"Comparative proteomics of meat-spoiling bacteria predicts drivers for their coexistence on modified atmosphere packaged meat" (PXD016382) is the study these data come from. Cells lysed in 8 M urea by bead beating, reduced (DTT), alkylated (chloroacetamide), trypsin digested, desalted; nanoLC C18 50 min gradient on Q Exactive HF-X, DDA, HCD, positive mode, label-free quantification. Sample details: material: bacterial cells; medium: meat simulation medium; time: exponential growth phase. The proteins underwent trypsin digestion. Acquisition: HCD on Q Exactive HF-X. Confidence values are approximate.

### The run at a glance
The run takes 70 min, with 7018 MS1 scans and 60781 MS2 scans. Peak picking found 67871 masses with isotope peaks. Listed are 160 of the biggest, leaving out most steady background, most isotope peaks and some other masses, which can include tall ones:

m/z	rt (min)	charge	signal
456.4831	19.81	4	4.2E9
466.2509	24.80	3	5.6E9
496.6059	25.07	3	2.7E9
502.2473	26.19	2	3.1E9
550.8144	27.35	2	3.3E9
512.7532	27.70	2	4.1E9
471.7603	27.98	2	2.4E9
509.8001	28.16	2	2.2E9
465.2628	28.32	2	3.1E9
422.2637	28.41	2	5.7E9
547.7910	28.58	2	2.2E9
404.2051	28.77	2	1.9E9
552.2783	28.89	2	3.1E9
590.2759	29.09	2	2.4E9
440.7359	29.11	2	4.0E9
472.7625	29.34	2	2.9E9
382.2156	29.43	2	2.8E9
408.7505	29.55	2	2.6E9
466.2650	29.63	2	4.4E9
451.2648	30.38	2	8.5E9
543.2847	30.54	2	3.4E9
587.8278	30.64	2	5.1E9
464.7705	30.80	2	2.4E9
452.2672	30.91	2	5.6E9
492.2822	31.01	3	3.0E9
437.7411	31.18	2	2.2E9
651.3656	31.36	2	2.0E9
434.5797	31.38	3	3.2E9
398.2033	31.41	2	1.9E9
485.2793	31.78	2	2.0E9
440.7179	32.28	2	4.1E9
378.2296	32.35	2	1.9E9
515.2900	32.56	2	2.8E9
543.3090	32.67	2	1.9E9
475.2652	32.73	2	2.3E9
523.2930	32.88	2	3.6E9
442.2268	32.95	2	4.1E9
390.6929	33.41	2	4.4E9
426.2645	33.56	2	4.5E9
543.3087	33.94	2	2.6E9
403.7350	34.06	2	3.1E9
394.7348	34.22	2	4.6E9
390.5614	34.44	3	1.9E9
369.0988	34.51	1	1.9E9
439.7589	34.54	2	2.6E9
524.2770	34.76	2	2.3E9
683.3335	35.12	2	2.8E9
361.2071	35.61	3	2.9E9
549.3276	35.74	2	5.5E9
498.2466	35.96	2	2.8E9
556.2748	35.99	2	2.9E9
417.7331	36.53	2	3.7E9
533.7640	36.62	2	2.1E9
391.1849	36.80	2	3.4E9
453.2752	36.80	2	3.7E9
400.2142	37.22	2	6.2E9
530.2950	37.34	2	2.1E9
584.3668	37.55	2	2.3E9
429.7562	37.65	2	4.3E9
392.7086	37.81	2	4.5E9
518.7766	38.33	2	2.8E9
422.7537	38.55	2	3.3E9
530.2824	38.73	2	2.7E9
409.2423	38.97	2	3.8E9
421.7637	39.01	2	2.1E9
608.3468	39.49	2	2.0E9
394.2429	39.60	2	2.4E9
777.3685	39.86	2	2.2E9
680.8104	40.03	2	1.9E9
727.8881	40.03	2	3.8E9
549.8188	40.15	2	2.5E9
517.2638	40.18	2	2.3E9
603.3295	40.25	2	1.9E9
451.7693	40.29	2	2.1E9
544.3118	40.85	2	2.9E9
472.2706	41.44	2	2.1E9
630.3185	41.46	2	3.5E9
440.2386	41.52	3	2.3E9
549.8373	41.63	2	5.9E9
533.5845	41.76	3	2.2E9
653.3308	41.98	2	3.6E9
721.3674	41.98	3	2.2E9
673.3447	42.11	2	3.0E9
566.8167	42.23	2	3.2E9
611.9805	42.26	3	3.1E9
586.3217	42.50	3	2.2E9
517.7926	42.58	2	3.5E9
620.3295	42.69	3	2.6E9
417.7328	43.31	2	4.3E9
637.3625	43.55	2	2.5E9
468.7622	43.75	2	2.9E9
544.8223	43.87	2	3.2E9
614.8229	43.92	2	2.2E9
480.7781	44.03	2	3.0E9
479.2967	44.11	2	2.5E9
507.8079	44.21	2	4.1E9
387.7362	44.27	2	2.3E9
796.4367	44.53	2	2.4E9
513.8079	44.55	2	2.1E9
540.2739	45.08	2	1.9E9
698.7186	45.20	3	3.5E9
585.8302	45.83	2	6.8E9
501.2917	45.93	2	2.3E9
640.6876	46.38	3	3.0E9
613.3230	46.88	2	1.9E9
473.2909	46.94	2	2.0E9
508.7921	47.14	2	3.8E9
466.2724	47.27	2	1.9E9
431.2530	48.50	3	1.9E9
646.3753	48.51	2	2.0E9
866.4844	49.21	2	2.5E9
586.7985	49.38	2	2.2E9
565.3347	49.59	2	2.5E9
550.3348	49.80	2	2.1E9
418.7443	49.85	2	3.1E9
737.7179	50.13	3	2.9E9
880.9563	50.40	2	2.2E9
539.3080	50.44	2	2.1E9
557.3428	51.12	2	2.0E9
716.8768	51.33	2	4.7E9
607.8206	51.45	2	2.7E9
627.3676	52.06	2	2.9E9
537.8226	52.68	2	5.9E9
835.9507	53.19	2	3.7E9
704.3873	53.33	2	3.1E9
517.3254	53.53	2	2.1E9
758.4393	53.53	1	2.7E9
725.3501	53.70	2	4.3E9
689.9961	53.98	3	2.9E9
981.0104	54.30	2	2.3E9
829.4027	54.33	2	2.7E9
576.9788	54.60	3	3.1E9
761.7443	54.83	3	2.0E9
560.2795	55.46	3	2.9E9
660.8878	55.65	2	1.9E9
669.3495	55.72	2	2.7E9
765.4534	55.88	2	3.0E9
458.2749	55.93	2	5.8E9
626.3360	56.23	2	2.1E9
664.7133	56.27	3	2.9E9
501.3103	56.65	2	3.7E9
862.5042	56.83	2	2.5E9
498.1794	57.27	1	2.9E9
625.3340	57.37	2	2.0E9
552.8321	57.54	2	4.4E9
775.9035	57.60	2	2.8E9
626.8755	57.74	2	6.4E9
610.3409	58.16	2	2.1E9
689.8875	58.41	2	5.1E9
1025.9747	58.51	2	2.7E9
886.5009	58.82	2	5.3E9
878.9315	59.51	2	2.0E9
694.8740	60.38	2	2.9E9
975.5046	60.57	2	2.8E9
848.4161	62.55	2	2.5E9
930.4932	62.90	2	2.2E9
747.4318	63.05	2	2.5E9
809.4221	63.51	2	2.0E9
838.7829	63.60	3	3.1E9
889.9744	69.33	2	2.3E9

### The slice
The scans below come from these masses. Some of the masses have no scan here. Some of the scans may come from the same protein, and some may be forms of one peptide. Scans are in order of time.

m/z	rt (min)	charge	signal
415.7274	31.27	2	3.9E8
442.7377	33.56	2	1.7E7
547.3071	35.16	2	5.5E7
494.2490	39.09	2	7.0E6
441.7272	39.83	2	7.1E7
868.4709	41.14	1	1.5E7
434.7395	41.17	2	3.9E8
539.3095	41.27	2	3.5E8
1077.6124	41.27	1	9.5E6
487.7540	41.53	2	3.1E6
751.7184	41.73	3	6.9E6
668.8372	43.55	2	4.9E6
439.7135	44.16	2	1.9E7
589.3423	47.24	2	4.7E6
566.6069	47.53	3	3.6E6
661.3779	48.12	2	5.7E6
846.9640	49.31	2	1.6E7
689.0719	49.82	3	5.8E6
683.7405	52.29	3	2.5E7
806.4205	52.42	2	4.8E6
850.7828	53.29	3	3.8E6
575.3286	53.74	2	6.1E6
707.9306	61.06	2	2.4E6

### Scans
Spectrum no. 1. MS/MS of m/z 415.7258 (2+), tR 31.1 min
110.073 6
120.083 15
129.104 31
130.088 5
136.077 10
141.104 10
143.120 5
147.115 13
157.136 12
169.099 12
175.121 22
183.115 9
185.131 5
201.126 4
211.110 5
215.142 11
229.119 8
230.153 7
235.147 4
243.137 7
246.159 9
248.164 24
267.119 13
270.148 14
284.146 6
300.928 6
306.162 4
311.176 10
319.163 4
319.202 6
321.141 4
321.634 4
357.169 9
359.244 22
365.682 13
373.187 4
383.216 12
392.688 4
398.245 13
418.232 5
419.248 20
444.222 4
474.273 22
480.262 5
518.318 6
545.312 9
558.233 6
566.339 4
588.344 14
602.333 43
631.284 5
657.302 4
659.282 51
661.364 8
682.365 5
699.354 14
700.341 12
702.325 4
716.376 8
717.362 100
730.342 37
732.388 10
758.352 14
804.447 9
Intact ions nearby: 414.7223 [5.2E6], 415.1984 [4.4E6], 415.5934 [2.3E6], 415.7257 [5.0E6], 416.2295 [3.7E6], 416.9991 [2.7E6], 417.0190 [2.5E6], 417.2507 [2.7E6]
ID: unassigned

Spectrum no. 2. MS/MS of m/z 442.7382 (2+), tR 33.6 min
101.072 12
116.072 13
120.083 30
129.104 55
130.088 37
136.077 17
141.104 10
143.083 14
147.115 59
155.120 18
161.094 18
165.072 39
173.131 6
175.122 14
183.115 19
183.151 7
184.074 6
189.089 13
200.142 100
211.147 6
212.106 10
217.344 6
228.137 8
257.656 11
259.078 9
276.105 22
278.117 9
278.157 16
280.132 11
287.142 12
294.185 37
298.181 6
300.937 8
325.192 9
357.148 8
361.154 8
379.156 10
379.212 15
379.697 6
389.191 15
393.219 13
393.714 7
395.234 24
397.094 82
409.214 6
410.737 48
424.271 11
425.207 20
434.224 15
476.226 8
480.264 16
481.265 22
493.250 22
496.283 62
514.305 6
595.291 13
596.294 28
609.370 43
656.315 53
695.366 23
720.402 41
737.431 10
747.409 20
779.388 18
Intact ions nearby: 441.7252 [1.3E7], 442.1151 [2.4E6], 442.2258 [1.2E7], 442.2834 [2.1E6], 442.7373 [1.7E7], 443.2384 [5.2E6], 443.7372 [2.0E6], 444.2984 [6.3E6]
ID: M(+15.99)QITTFK
P(correct): 99%
Protein: Uncharacterized protein (KII88_00330, A0AB35FWB1)
Peak annotations: y1 at 147.115 | y2 at 294.185 | y3 at 395.234 | y4 at 496.283 | y5 at 609.370 | y6 at 737.431 | b2 at 276.105 | b3 at 389.191 | y1-H2O at 129.104 | y1-NH3 at 130.088 | y6-NH3 at 720.402 | b2-CH4SO at 212.106 | b2-NH3 at 259.078 | b3-CH4SO at 325.192 | prec-CH4SO^2 at 410.737 | prec-NH3^2 at 434.224 | immonium Q at 101.072 | immonium F at 120.083

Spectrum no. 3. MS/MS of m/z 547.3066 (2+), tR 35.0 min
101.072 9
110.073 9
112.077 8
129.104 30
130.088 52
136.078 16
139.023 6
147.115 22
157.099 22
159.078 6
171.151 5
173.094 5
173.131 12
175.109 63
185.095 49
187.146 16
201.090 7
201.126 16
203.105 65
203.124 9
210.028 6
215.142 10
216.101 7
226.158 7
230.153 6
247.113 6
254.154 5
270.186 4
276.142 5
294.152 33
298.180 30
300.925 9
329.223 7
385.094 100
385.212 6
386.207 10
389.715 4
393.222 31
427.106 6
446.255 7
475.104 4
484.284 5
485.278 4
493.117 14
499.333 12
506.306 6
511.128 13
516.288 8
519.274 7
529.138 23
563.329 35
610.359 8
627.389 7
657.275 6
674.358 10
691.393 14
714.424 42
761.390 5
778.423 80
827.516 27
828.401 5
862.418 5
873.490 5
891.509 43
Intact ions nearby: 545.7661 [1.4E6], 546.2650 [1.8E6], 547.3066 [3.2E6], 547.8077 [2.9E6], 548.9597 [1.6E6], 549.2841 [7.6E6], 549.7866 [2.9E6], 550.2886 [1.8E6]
ID: TTLSQGIVM(+15.99)K
P(correct): 99%
Protein: Uncharacterized protein (KII88_00330, A0AB35FWB1)
Peak annotations: y1 at 147.115 | y2 at 294.152 | y3 at 393.222 | y4 at 506.306 | y5 at 563.329 | y6 at 691.393 | y7 at 778.423 | y7^2 at 389.715 | y8 at 891.509 | y8^2 at 446.255 | b2 at 203.105 | y1-H2O at 129.104 | y1-NH3 at 130.088 | y2-CH4SO at 230.153 | y2-H2O at 276.142 | y3-CH4SO at 329.223 | y5-CH4SO at 499.333 | y6-CH4SO at 627.389 | y6-NH3 at 674.358 | y7-CH4SO at 714.424 | y7-NH3 at 761.390 | y8-H2O at 873.490 | b2-H2O at 185.095 | b3-H2O at 298.180 | b4-H2O at 385.212 | a2 at 175.109 | int(LS-CO) at 173.131 | int(TL-CO) at 187.146 | int(LS) at 201.126 | int(TL) at 215.142 | int(SQ) at 216.101 | int(VM(+15.99)) at 247.113 | int(GIV) at 270.186 | int(LSQG) at 386.207 | immonium Q at 101.072

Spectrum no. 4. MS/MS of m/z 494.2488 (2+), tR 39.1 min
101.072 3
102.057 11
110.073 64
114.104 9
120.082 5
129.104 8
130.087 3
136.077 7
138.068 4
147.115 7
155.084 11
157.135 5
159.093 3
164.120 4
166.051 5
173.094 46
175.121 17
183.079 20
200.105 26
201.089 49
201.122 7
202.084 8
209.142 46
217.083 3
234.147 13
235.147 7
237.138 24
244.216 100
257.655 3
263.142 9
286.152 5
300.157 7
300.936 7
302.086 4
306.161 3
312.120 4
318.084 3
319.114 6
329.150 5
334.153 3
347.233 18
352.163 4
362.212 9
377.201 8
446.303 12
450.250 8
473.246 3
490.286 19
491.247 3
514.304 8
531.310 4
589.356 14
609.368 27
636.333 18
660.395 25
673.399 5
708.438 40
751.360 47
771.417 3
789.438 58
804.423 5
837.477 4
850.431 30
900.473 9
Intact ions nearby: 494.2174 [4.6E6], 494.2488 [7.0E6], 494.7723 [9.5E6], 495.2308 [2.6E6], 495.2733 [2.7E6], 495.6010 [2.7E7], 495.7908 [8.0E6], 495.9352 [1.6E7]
ID: HVDFWQR
P(correct): 98%
Protein: NAD kinase (nadK, A0AB35FXK2)
Peak annotations: y1 at 175.121 | y4 at 636.333 | y5 at 751.360 | y6 at 850.431 | b2 at 237.138 | b3 at 352.163 | y2-NH3 at 286.152 | b3-H2O at 334.153 | a2 at 209.142 | immonium Q at 101.072 | immonium H at 110.073 | immonium F at 120.082 | immonium W at 159.093
Another precursor seems to contribute: AQEAVLAMR (2+, m/z 494.77): b2 at 200.105 | y2 at 306.161 | b3 at 329.150 | y3 at 377.201 | y4 at 490.286 | y5 at 589.356 | y6 at 660.395 | y7 at 789.438

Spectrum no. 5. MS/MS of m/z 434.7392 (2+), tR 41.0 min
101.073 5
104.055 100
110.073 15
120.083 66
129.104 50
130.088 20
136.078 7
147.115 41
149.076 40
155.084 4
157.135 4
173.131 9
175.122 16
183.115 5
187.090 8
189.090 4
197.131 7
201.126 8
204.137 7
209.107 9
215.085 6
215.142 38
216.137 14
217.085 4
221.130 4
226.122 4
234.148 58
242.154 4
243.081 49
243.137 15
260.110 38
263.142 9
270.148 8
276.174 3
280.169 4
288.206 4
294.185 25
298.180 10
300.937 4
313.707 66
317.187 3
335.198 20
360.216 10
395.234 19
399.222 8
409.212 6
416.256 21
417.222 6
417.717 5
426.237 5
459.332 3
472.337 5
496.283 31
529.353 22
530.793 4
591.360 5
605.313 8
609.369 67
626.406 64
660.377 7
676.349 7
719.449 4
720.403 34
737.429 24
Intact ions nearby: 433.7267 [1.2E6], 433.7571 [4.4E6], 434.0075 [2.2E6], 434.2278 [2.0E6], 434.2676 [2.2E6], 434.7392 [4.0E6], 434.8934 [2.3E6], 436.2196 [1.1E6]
Relative to scan 2, this peptide measures about 16.00 Da lighter. Shared peaks include that scan's y1, y2, y3, y4, y5 and y6. Shifted by that mass: that scan's b2 to 260.110.
ID: MQITTFK
P(correct): 99%
Protein: Uncharacterized protein (KII88_00330, A0AB35FWB1)
Peak annotations: y1 at 147.115 | y2 at 294.185 | y3 at 395.234 | y4 at 496.283 | y5 at 609.369 | y6 at 737.429 | b2 at 260.110 | y1-H2O at 129.104 | y1-NH3 at 130.088 | y2-H2O at 276.174 | y5-H2O at 591.360 | y6-NH3 at 720.403 | y6-H2O^2 at 360.216 | b2-NH3 at 243.081 | int(IT-H2O) at 197.131 | int(IT) at 215.142 | int(QI) at 242.154 | immonium Q at 101.073 | immonium M at 104.055 | immonium F at 120.083

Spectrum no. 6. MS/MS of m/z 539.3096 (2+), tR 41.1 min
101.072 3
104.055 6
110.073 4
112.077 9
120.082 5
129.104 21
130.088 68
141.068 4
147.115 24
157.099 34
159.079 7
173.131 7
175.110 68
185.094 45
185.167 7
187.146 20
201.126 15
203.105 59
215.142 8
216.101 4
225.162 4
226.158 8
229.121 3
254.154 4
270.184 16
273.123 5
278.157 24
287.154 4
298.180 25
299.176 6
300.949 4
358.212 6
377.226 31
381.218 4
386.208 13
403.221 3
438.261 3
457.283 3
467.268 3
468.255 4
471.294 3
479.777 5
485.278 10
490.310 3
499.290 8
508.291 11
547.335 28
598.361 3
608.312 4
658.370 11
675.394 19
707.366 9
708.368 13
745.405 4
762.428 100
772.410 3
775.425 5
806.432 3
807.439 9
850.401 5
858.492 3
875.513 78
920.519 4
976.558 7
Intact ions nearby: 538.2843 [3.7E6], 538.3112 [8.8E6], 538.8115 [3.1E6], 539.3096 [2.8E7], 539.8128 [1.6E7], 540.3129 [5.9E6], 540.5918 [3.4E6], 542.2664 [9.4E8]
Against scan 3, this peptide measures about 15.99 Da lighter. The peaks in common include that scan's b2 and y1. Shifted by that mass: that scan's y2 to 278.157, y3 to 377.226, y4 to 490.310, y5 to 547.335, y6 to 675.394.
ID: TTLSQGIVMK
P(correct): 99%
Protein: Uncharacterized protein (KII88_00330, A0AB35FWB1)
Peak annotations: y1 at 147.115 | y2 at 278.157 | y3 at 377.226 | y4 at 490.310 | y5 at 547.335 | y6 at 675.394 | y7 at 762.428 | y8 at 875.513 | y8^2 at 438.261 | y9 at 976.558 | b2 at 203.105 | b4 at 403.221 | y1-H2O at 129.104 | y1-NH3 at 130.088 | y6-NH3 at 658.370 | y7-NH3 at 745.405 | y8-NH3 at 858.492 | y9-H2O^2 at 479.777 | b2-H2O at 185.094 | b3-H2O at 298.180 | a2 at 175.110 | int(LS-CO) at 173.131 | int(TL-CO) at 187.146 | int(LS) at 201.126 | int(TL) at 215.142 | int(SQ) at 216.101 | int(GIV) at 270.184 | int(SQG) at 273.123 | int(QGI) at 299.176 | int(LSQG) at 386.208 | immonium Q at 101.072 | immonium M at 104.055

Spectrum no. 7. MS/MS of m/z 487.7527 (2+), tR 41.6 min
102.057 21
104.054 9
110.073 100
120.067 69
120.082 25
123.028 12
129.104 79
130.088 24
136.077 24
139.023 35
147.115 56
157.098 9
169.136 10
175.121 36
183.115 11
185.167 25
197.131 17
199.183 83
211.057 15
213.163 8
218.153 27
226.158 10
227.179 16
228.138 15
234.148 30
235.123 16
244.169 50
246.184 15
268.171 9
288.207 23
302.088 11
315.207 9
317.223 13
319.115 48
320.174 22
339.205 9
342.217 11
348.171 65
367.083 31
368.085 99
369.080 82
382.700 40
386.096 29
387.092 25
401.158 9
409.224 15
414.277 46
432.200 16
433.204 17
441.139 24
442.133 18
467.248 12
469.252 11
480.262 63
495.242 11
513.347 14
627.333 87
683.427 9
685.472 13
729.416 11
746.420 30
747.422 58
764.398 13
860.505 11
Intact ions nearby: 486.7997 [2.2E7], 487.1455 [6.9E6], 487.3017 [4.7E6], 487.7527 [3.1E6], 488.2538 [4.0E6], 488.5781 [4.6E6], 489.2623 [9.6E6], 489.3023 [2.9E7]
ID: (-17.03)-QVHFAAYR
P(correct): 99%
Protein: NAD kinase (nadK, A0AB35FXK2)
Peak annotations: y1 at 175.121 | y3 at 409.224 | y4 at 480.262 | y5 at 627.333 | y6 at 764.398 | y6^2 at 382.700 | b3 at 348.171 | b4 at 495.242 | a2 at 183.115 | a3 at 320.174 | a4 at 467.248 | immonium H at 110.073 | immonium F at 120.082 | immonium Y at 136.077

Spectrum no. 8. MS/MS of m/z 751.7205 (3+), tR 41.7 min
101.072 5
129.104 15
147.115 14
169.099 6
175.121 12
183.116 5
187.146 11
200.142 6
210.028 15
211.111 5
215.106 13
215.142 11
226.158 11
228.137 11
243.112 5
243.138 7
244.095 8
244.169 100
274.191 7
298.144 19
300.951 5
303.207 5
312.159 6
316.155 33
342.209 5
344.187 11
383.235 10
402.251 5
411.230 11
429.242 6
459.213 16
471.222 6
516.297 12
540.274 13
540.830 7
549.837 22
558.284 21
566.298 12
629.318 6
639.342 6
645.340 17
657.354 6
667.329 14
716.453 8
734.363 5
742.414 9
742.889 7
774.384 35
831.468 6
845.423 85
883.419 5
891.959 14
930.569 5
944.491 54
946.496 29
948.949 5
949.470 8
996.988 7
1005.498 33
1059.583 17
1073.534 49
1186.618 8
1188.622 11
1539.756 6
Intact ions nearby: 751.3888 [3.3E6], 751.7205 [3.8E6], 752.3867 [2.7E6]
ID: LNQDPEKLVQSHDYNLDPK
P(correct): 90%
Protein: Uncharacterized protein (KII88_00330, A0AB35FWB1)
Peak annotations: y1 at 147.115 | y2 at 244.169 | y15^2 at 891.959 | y16^2 at 949.470 | b2 at 228.137 | b4 at 471.222 | b17^2 at 1005.498 | y1-H2O at 129.104 | y2-H2O at 226.158 | b2-NH3 at 211.111 | b17-NH3^2 at 996.988 | a2 at 200.142 | immonium Q at 101.072
Another precursor seems to contribute: VDTLEVAEENQVR (2+, m/z 751.39): y1 at 175.121 | b2 at 215.106 | y2 at 274.191 | b3 at 316.155 | y3 at 402.251 | b4 at 429.242 | y4 at 516.297 | b5 at 558.284 | y5 at 645.340 | b6 at 657.354 | y6 at 774.384 | y7 at 845.423 | y8 at 944.491 | y9 at 1073.534 | y10 at 1186.618

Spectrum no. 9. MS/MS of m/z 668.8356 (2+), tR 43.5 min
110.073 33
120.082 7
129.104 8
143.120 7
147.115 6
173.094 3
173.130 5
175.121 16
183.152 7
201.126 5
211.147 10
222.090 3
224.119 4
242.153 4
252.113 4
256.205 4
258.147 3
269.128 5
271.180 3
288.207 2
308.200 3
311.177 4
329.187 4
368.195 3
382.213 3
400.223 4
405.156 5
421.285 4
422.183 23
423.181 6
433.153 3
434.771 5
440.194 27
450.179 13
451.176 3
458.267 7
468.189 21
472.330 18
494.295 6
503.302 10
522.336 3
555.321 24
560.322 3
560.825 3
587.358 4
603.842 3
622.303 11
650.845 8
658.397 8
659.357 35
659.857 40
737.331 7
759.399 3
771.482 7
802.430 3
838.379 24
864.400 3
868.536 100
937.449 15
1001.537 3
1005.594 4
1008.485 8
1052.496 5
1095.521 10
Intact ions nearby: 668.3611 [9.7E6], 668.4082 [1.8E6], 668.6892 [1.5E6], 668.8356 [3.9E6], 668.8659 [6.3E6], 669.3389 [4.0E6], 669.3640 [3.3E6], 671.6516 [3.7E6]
ID: AGLSAVTDGEFNR
P(correct): 99%
Protein: Vitamin B12 independent methionine synthase (KII88_08865, A0AB35G1D0)
Peak annotations: y1 at 175.121 | y5 at 622.303 | y6 at 737.331 | y7 at 838.379 | y8 at 937.449 | y9 at 1008.485 | y10 at 1095.521 | b3 at 242.153 | b4 at 329.187 | b5 at 400.223 | b4-H2O at 311.177 | b5-H2O at 382.213 | immonium F at 120.082
Another precursor seems to contribute: ESNHPLADAILR (2+, m/z 668.36): y2 at 288.207 | b4 at 468.189 | y4 at 472.330 | y5 at 587.358 | y6 at 658.397 | y7 at 771.482 | b8 at 864.400 | y8 at 868.536 | y9 at 1005.594

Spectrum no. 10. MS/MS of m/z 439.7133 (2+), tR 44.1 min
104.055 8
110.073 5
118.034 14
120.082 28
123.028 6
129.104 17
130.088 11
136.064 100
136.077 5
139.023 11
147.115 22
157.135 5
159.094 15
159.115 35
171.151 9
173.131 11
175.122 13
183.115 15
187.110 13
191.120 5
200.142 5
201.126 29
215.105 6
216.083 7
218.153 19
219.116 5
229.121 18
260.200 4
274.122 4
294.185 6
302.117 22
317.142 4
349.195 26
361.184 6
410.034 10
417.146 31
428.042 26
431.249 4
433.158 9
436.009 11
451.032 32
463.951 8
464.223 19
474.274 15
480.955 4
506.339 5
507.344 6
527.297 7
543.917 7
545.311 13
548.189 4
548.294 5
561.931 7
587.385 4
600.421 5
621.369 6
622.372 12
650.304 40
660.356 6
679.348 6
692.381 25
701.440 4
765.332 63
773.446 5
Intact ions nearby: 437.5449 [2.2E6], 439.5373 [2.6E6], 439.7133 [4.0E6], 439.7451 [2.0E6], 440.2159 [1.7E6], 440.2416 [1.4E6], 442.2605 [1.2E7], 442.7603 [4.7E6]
ID: IDWDMAK
P(correct): 99%
Protein: YaaL family protein (KII88_08760, A0AB35G1Z0)
Peak annotations: y1 at 147.115 | y2 at 218.153 | y3 at 349.195 | y4 at 464.223 | y5 at 650.304 | y6 at 765.332 | b2 at 229.121 | y1-H2O at 129.104 | y1-NH3 at 130.088 | y2-H2O at 200.142 | y5-NH3^2 at 317.142 | a2 at 201.126 | int(DWD) at 417.146 | int(WDM) at 433.158 | int(DWDM) at 548.189 | immonium M at 104.055 | immonium W at 159.094

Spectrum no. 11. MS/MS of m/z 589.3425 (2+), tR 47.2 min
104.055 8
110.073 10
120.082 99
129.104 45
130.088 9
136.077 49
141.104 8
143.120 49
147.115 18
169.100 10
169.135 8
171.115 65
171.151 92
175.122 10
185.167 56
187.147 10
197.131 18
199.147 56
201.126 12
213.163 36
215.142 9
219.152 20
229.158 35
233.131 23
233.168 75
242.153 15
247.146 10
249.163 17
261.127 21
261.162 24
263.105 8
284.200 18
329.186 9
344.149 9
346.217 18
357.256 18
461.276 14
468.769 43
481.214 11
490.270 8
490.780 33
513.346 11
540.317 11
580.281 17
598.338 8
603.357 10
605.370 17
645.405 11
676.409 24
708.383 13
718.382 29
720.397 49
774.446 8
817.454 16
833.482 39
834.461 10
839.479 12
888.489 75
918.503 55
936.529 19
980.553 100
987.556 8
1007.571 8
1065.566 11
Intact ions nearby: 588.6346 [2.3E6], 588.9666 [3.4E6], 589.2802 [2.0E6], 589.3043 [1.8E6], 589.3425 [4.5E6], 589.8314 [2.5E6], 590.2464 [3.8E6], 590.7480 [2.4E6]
ID: AVAPYYGVKPL
P(correct): 99%
Protein: Uncharacterized protein (KII88_00330, A0AB35FWB1)
Peak annotations: y2 at 229.158 | y3 at 357.256 | y5 at 513.346 | y6 at 676.409 | y7 at 839.479 | y8 at 936.529 | y8^2 at 468.769 | y9 at 1007.571 | b2 at 171.115 | b3 at 242.153 | a2 at 143.120 | int(PYYG) at 481.214 | int(PYYGV) at 580.281 | int(PYYGVK) at 708.383 | immonium Y at 136.077

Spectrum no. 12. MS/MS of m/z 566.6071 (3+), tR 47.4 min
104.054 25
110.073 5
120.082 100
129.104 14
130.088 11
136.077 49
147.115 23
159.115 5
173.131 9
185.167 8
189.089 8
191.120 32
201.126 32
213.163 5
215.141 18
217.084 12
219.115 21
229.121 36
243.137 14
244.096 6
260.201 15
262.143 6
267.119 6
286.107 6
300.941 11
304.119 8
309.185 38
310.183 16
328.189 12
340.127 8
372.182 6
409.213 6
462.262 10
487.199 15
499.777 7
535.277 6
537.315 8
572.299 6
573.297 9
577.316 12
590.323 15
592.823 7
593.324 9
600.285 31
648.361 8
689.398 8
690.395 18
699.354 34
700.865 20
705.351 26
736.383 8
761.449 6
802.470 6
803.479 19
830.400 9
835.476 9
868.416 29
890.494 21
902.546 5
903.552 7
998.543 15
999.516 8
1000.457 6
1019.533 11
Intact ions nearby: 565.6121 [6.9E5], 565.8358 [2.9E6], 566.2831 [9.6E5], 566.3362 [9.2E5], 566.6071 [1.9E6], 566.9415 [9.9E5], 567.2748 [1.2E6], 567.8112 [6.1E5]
ID: SDHFLVMYDQSDIK
P(correct): 99%
Protein: NAD kinase (nadK, A0AB35FXK2)
Peak annotations: y1 at 147.115 | y2 at 260.201 | y4 at 462.262 | y5 at 590.323 | y6 at 705.351 | y7 at 868.416 | b3 at 340.127 | b4 at 487.199 | b5 at 600.285 | b6 at 699.354 | b7 at 830.400 | y1-H2O at 129.104 | y1-NH3 at 130.088 | y5-NH3 at 573.297 | int(LV-CO) at 185.167 | int(DI-CO) at 201.126 | int(LV) at 213.163 | int(DI) at 229.121 | int(DQ) at 244.096 | immonium M at 104.054 | immonium H at 110.073 | immonium F at 120.082 | immonium Y at 136.077

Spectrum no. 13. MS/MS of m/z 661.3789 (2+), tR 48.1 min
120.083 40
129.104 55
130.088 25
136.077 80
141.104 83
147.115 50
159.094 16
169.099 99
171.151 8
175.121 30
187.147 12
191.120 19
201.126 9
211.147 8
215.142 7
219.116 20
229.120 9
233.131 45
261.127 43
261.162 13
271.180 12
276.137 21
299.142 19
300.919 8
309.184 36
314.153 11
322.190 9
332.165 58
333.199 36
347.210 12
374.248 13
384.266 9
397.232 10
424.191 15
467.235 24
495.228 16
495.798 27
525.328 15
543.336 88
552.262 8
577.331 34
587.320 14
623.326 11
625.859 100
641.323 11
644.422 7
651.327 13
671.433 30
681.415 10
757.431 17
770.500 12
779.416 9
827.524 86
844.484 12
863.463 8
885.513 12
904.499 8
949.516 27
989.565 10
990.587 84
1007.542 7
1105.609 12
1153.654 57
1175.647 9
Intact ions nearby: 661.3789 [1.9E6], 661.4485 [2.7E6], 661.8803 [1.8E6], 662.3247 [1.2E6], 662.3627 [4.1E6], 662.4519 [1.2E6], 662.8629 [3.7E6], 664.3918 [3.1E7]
ID: APYYGVKPLWK
P(correct): 99%
Protein: Uncharacterized protein (KII88_00330, A0AB35FWB1)
Peak annotations: y1 at 147.115 | y2 at 333.199 | y4 at 543.336 | y5 at 671.433 | y6 at 770.500 | y7 at 827.524 | y8 at 990.587 | y8^2 at 495.798 | y9 at 1153.654 | y9^2 at 577.331 | y10^2 at 625.859 | b2 at 169.099 | b3 at 332.165 | b4 at 495.228 | b6 at 651.327 | b7 at 779.416 | b9 at 989.565 | b10 at 1175.647 | y1-H2O at 129.104 | y1-NH3 at 130.088 | y4-H2O at 525.328 | b3-H2O at 314.153 | a2 at 141.104 | a4 at 467.235 | a6 at 623.326 | int(PL) at 211.147 | int(PY-CO) at 233.131 | int(PY) at 261.127 | int(PYY) at 424.191 | immonium Y at 136.077 | immonium W at 159.094

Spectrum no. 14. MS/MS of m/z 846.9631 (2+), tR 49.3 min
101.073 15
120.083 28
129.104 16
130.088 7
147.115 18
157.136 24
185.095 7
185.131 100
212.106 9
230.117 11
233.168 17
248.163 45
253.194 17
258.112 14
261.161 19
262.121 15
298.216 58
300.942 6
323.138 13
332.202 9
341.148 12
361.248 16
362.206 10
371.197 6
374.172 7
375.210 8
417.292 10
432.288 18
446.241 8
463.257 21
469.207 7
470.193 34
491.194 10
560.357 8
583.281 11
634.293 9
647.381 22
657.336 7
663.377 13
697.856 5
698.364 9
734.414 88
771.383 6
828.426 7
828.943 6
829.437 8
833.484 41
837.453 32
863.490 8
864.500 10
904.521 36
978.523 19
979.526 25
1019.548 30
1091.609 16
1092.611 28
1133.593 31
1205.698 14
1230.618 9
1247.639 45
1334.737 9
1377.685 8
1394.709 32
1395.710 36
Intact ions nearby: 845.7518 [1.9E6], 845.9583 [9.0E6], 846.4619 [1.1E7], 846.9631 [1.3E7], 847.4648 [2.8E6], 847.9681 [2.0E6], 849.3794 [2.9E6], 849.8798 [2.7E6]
ID: IAIFNNDAVSSQAITK picked at isotope +1
P(correct): 99%
Protein: NAD kinase (nadK, A0AB35FXK2)
Peak annotations: y1 at 147.115 | y2 at 248.163 | y3 at 361.248 | y4 at 432.288 | y6 at 647.381 | y7 at 734.414 | y8 at 833.484 | y9 at 904.521 | y10 at 1019.548 | y11 at 1133.593 | y12 at 1247.639 | y13 at 1394.709 | y13^2 at 697.856 | b2 at 185.131 | b3 at 298.216 | y1-H2O at 129.104 | y1-NH3 at 130.088 | y12-NH3 at 1230.618 | y13-NH3 at 1377.685 | b7-NH3 at 771.383 | a2 at 157.136 | prec-H2O^2 at 837.453 | int(IF-CO) at 233.168 | int(IF) at 261.161 | int(FN) at 262.121 | int(AIF) at 332.202 | int(SSQA) at 374.172 | int(IFN) at 375.210 | int(FNND) at 491.194 | immonium Q at 101.073 | immonium F at 120.083 | y13^2 isotope at 698.364 | y13 isotope at 1395.710

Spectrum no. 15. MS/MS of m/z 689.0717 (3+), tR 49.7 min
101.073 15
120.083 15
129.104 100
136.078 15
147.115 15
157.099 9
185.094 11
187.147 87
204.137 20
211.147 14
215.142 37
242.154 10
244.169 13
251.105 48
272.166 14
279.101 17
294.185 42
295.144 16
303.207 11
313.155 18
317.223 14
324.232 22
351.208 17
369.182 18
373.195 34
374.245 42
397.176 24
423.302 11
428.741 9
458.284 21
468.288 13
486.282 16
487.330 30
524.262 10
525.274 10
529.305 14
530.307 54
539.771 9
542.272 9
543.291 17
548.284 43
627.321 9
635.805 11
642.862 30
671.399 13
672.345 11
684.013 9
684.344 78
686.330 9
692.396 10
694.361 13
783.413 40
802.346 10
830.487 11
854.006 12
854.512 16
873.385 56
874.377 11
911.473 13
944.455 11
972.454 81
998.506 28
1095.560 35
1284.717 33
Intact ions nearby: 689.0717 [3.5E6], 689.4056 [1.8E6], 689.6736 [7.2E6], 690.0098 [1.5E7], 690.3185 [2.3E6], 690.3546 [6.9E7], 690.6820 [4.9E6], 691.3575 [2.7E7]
ID: TLGSPLIVPQGQEIIM(+15.99)KPK
P(correct): 90%
Protein: NAD kinase (nadK, A0AB35FXK2)
Peak annotations: y1 at 147.115 | y2 at 244.169 | y9^2 at 530.307 | y11 at 1284.717 | y11^2 at 642.862 | y12^2 at 692.396 | y15^2 at 854.006 | b2 at 215.142 | b3 at 272.166 | y1-H2O at 129.104 | a2 at 187.147 | int(PLI) at 324.232 | int(M(+15.99)KP) at 373.195 | int(PLIV) at 423.302 | int(IM(+15.99)KP) at 486.282 | immonium Q at 101.073 | y15^2 isotope at 854.512

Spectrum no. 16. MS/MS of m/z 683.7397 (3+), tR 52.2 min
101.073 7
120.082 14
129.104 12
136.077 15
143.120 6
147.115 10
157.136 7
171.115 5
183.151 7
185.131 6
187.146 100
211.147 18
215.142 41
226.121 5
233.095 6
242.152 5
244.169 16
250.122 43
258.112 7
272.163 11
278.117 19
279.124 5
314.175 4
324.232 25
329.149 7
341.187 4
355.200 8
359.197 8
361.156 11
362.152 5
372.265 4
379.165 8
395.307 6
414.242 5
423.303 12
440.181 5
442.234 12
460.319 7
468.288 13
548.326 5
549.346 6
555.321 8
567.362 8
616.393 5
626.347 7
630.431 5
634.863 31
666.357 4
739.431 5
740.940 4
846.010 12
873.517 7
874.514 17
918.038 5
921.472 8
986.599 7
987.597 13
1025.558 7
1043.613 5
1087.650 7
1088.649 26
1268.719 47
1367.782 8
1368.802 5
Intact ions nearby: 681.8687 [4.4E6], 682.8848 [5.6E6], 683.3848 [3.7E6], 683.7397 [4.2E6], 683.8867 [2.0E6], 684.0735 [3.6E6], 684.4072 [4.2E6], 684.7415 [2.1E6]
Relative to scan 15, this peptide measures about 16.00 Da lighter. Recurring here: that scan's b2, b3, y1 and y2. Moved by the same mass, divided by the ion's charge: that scan's y11 to 1268.719, y11^2 to 634.863, y15^2 to 846.010.
ID: TLGSPLIVPQGQEIIMKPK
P(correct): 99%
Protein: NAD kinase (nadK, A0AB35FXK2)
Peak annotations: y1 at 147.115 | y2 at 244.169 | y3 at 372.265 | y5 at 616.393 | y9 at 1043.613 | y11 at 1268.719 | y11^2 at 634.863 | y12 at 1367.782 | y13^2 at 740.940 | y15^2 at 846.010 | y17^2 at 918.038 | b2 at 215.142 | b3 at 272.163 | b4 at 359.197 | y1-H2O at 129.104 | y11-NH3^2 at 626.347 | b4-H2O at 341.187 | a2 at 187.146 | int(LG-CO) at 143.120 | int(LG) at 171.115 | int(PL-CO) at 183.151 | int(PL) at 211.147 | int(PQ) at 226.121 | int(QE) at 258.112 | int(PLI) at 324.232 | int(LGSP) at 355.200 | int(PLIV) at 423.303 | immonium Q at 101.073
Another precursor seems to contribute: NYTLNEAVTLVK (2+, m/z 682.88): b2 at 278.117 | b3 at 379.165 | y4 at 460.319 | y6 at 630.431 | y8 at 873.517 | y9 at 986.599 | y10 at 1087.650

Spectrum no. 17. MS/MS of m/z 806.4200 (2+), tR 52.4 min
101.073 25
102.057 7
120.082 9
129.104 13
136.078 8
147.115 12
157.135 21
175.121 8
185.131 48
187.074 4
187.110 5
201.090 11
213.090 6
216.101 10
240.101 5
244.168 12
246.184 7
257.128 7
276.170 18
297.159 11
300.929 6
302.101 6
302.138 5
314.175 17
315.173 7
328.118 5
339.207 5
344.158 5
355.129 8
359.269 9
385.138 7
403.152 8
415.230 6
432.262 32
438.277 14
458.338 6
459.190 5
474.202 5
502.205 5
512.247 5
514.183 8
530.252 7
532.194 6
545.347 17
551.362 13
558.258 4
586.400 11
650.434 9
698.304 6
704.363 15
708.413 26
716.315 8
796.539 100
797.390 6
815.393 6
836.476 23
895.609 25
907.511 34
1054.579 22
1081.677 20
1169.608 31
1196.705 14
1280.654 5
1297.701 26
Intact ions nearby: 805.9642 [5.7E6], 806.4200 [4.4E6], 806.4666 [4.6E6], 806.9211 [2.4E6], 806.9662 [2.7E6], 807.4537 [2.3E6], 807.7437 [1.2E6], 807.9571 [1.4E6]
ID: VSQQDFAQYLGVTR
P(correct): 99%
Protein: Helix-turn-helix transcriptional regulator (KII88_05995, A0AB35FZP3)
Peak annotations: y1 at 175.121 | y2 at 276.170 | y4 at 432.262 | y5 at 545.347 | y6 at 708.413 | y7 at 836.476 | y8 at 907.511 | y9 at 1054.579 | y10 at 1169.608 | b2 at 187.110 | b3 at 315.173 | b5 at 558.258 | y4-NH3 at 415.230 | y12-H2O^2 at 704.363 | b3-H2O at 297.159 | int(SQQ) at 344.158 | int(SQQD) at 459.190 | immonium Q at 101.073 | immonium F at 120.082 | immonium Y at 136.078
Another precursor seems to contribute: LAETDGEVPIGAVIVK (2+, m/z 805.96): y1 at 147.115 | b2 at 185.131 | y2 at 246.184 | b3 at 314.175 | y3 at 359.269 | y4 at 458.338 | b5 at 530.252 | y6 at 586.400 | b7 at 716.315 | y8 at 796.539 | b8 at 815.393 | y9 at 895.609 | y11 at 1081.677 | y12 at 1196.705

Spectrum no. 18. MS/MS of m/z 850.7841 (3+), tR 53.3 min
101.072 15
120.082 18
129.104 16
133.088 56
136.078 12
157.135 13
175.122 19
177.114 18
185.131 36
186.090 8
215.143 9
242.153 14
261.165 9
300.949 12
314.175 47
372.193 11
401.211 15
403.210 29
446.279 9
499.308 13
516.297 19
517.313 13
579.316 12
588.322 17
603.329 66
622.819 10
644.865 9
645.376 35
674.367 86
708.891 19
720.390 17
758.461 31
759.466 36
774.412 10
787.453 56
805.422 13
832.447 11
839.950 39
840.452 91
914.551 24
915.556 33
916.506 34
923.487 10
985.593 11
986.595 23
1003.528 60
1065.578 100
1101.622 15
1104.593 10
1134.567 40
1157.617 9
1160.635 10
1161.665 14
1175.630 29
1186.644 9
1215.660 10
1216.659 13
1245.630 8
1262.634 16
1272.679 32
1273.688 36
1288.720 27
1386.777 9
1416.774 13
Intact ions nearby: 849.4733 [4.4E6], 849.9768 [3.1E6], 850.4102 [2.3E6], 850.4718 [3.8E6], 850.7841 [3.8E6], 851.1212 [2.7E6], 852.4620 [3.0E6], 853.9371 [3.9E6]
ID: ANGGAVLHPSLSAIQMSEIASINNR
P(correct): 99%
Protein: NAD kinase (nadK, A0AB35FXK2)
Peak annotations: y1 at 175.122 | y3 at 403.210 | y4 at 516.297 | y5 at 603.329 | y6 at 674.367 | y7 at 787.453 | y8 at 916.506 | y9 at 1003.528 | y10 at 1134.567 | y11 at 1262.634 | b2 at 186.090 | b8 at 720.390 | b12 at 1104.593 | b13 at 1175.630 | b13^2 at 588.322 | b14 at 1288.720 | b14^2 at 644.865 | b15 at 1416.774 | b15^2 at 708.891 | b16^2 at 774.412 | y11-H2O^2 at 622.819 | b13-H2O at 1157.617 | b13-H2O^2 at 579.316 | b22-H2O^2 at 1065.578 | int(SEIA) at 401.211 | immonium Q at 101.072
Another precursor seems to contribute: LAELGNDAGVIGAASLAR (2+, m/z 849.47): b2 at 185.131 | b3 at 314.175 | y4 at 446.279 | y5 at 517.313 | y7 at 645.376 | y8 at 758.461 | y10 at 914.551 | y11 at 985.593

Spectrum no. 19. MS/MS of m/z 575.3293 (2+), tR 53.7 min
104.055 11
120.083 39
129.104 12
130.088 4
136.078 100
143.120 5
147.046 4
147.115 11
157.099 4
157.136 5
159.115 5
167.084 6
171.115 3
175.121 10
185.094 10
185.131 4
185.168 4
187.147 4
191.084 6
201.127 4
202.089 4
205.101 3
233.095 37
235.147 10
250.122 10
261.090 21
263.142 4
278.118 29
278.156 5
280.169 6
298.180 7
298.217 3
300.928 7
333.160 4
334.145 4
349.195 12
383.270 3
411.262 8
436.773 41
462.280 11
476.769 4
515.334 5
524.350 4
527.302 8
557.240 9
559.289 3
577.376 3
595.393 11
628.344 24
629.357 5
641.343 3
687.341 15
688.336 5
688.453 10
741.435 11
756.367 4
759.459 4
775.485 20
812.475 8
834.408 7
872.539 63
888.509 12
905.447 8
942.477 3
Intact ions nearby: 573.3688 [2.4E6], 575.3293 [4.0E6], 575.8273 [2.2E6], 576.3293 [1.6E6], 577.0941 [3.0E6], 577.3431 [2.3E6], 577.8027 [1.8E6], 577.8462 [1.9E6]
ID: YNPSILLAMK
P(correct): 99%
Protein: Helix-turn-helix transcriptional regulator (KII88_05995, A0AB35FZP3)
Peak annotations: y1 at 147.115 | y2 at 278.156 | y3 at 349.195 | y4 at 462.280 | y6 at 688.453 | y7 at 775.485 | y8 at 872.539 | y8^2 at 436.773 | b2 at 278.118 | y1-H2O at 129.104 | y1-NH3 at 130.088 | b2-NH3 at 261.090 | a2 at 250.122 | int(PS-CO) at 157.099 | int(LA-CO) at 157.136 | int(PS-H2O) at 167.084 | int(PS) at 185.094 | int(LA) at 185.131 | int(SI) at 201.127 | int(PSI-H2O) at 280.169 | int(PSI) at 298.180 | int(LLA) at 298.217 | int(PSILL) at 524.350 | int(PSILLA) at 595.393 | immonium M at 104.055 | immonium Y at 136.078

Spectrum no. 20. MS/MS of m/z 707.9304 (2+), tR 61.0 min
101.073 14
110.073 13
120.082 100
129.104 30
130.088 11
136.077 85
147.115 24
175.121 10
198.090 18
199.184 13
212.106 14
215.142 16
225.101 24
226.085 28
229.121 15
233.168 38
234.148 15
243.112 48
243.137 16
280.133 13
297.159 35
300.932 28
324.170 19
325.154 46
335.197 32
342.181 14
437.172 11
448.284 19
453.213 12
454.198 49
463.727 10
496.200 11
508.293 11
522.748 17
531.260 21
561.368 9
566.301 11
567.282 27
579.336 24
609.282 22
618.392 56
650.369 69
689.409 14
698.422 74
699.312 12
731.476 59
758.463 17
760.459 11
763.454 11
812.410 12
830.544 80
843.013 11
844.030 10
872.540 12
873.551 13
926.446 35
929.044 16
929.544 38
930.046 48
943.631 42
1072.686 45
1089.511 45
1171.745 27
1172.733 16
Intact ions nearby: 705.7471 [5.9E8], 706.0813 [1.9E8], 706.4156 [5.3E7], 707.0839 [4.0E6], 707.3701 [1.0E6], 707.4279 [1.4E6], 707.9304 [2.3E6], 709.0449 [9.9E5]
ID: QNVEIVLGLLTSK picked at isotope +1
P(correct): 99%
Protein: Vitamin B12 independent methionine synthase (KII88_08865, A0AB35G1D0)
Peak annotations: y1 at 147.115 | y2 at 234.148 | y3 at 335.197 | y4 at 448.284 | y5 at 561.368 | y6 at 618.392 | y7 at 731.476 | y8 at 830.544 | y9 at 943.631 | y11 at 1171.745 | b2 at 243.112 | b3 at 342.181 | y1-H2O at 129.104 | y1-NH3 at 130.088 | b2-H2O at 225.101 | b2-NH3 at 226.085 | b3-H2O at 324.170 | b3-NH3 at 325.154 | b4-H2O at 453.213 | b4-NH3 at 454.198 | b5-H2O at 566.301 | b5-NH3 at 567.282 | a1 at 101.073 | prec-H2O^2 at 698.422 | int(LT) at 215.142 | int(VE) at 229.121 | int(EI) at 243.137

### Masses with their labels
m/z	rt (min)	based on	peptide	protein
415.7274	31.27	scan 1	unknown	-
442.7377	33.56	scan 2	M(+15.99)QITTFK	Uncharacterized protein (A0AB35FWB1)
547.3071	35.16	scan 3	TTLSQGIVM(+15.99)K	Uncharacterized protein (A0AB35FWB1)
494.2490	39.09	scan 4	HVDFWQR	nadK
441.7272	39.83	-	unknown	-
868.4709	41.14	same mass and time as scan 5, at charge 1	MQITTFK	Uncharacterized protein (A0AB35FWB1)
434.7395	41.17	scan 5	MQITTFK	Uncharacterized protein (A0AB35FWB1)
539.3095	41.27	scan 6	TTLSQGIVMK	Uncharacterized protein (A0AB35FWB1)
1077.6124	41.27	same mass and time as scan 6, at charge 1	TTLSQGIVMK	Uncharacterized protein (A0AB35FWB1)
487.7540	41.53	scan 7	(-17.03)-QVHFAAYR	nadK
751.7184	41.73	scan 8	LNQDPEKLVQSHDYNLDPK	Uncharacterized protein (A0AB35FWB1)
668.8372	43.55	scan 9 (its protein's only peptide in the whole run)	AGLSAVTDGEFNR	Vitamin B12 independent methionine synthase (A0AB35G1D0) (rests on one peptide)
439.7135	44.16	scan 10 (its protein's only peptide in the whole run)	IDWDMAK	YaaL family protein (A0AB35G1Z0) (rests on one peptide)
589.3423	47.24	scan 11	AVAPYYGVKPL	Uncharacterized protein (A0AB35FWB1)
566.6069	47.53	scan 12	SDHFLVMYDQSDIK	nadK
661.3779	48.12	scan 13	APYYGVKPLWK	Uncharacterized protein (A0AB35FWB1)
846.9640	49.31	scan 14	IAIFNNDAVSSQAITK picked at isotope +1	nadK
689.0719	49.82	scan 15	TLGSPLIVPQGQEIIM(+15.99)KPK	nadK
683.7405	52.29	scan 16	TLGSPLIVPQGQEIIMKPK	nadK
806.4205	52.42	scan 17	VSQQDFAQYLGVTR	Helix-turn-helix transcriptional regulator (A0AB35FZP3)
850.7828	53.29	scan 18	ANGGAVLHPSLSAIQMSEIASINNR	nadK
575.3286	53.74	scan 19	YNPSILLAMK	Helix-turn-helix transcriptional regulator (A0AB35FZP3)
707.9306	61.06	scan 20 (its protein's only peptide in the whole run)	QNVEIVLGLLTSK picked at isotope +1	Vitamin B12 independent methionine synthase (A0AB35G1D0) (rests on one peptide)

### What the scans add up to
- Scans 2, 3, 5, 6, 8, 11 and 13: 5 peptides of Uncharacterized protein (KII88_00330, A0AB35FWB1). These scans cover residues 1-26 and 78-100 of its 133 residues.
- Scans 4, 7, 12, 14, 15, 16 and 18: 6 peptides of NAD kinase (nadK, A0AB35FXK2). These scans cover residues 3-18, 165-189, 193-225 and 240-254 of its 264 residues.
- Scans 9 and 20: 2 peptides of Vitamin B12 independent methionine synthase (KII88_08865, A0AB35G1D0). These scans cover residues 59-71 and 298-310 of its 374 residues.
- Scans 17 and 19: 2 peptides of Helix-turn-helix transcriptional regulator (KII88_05995, A0AB35FZP3). These scans cover residues 14-27 and 38-47 of its 71 residues.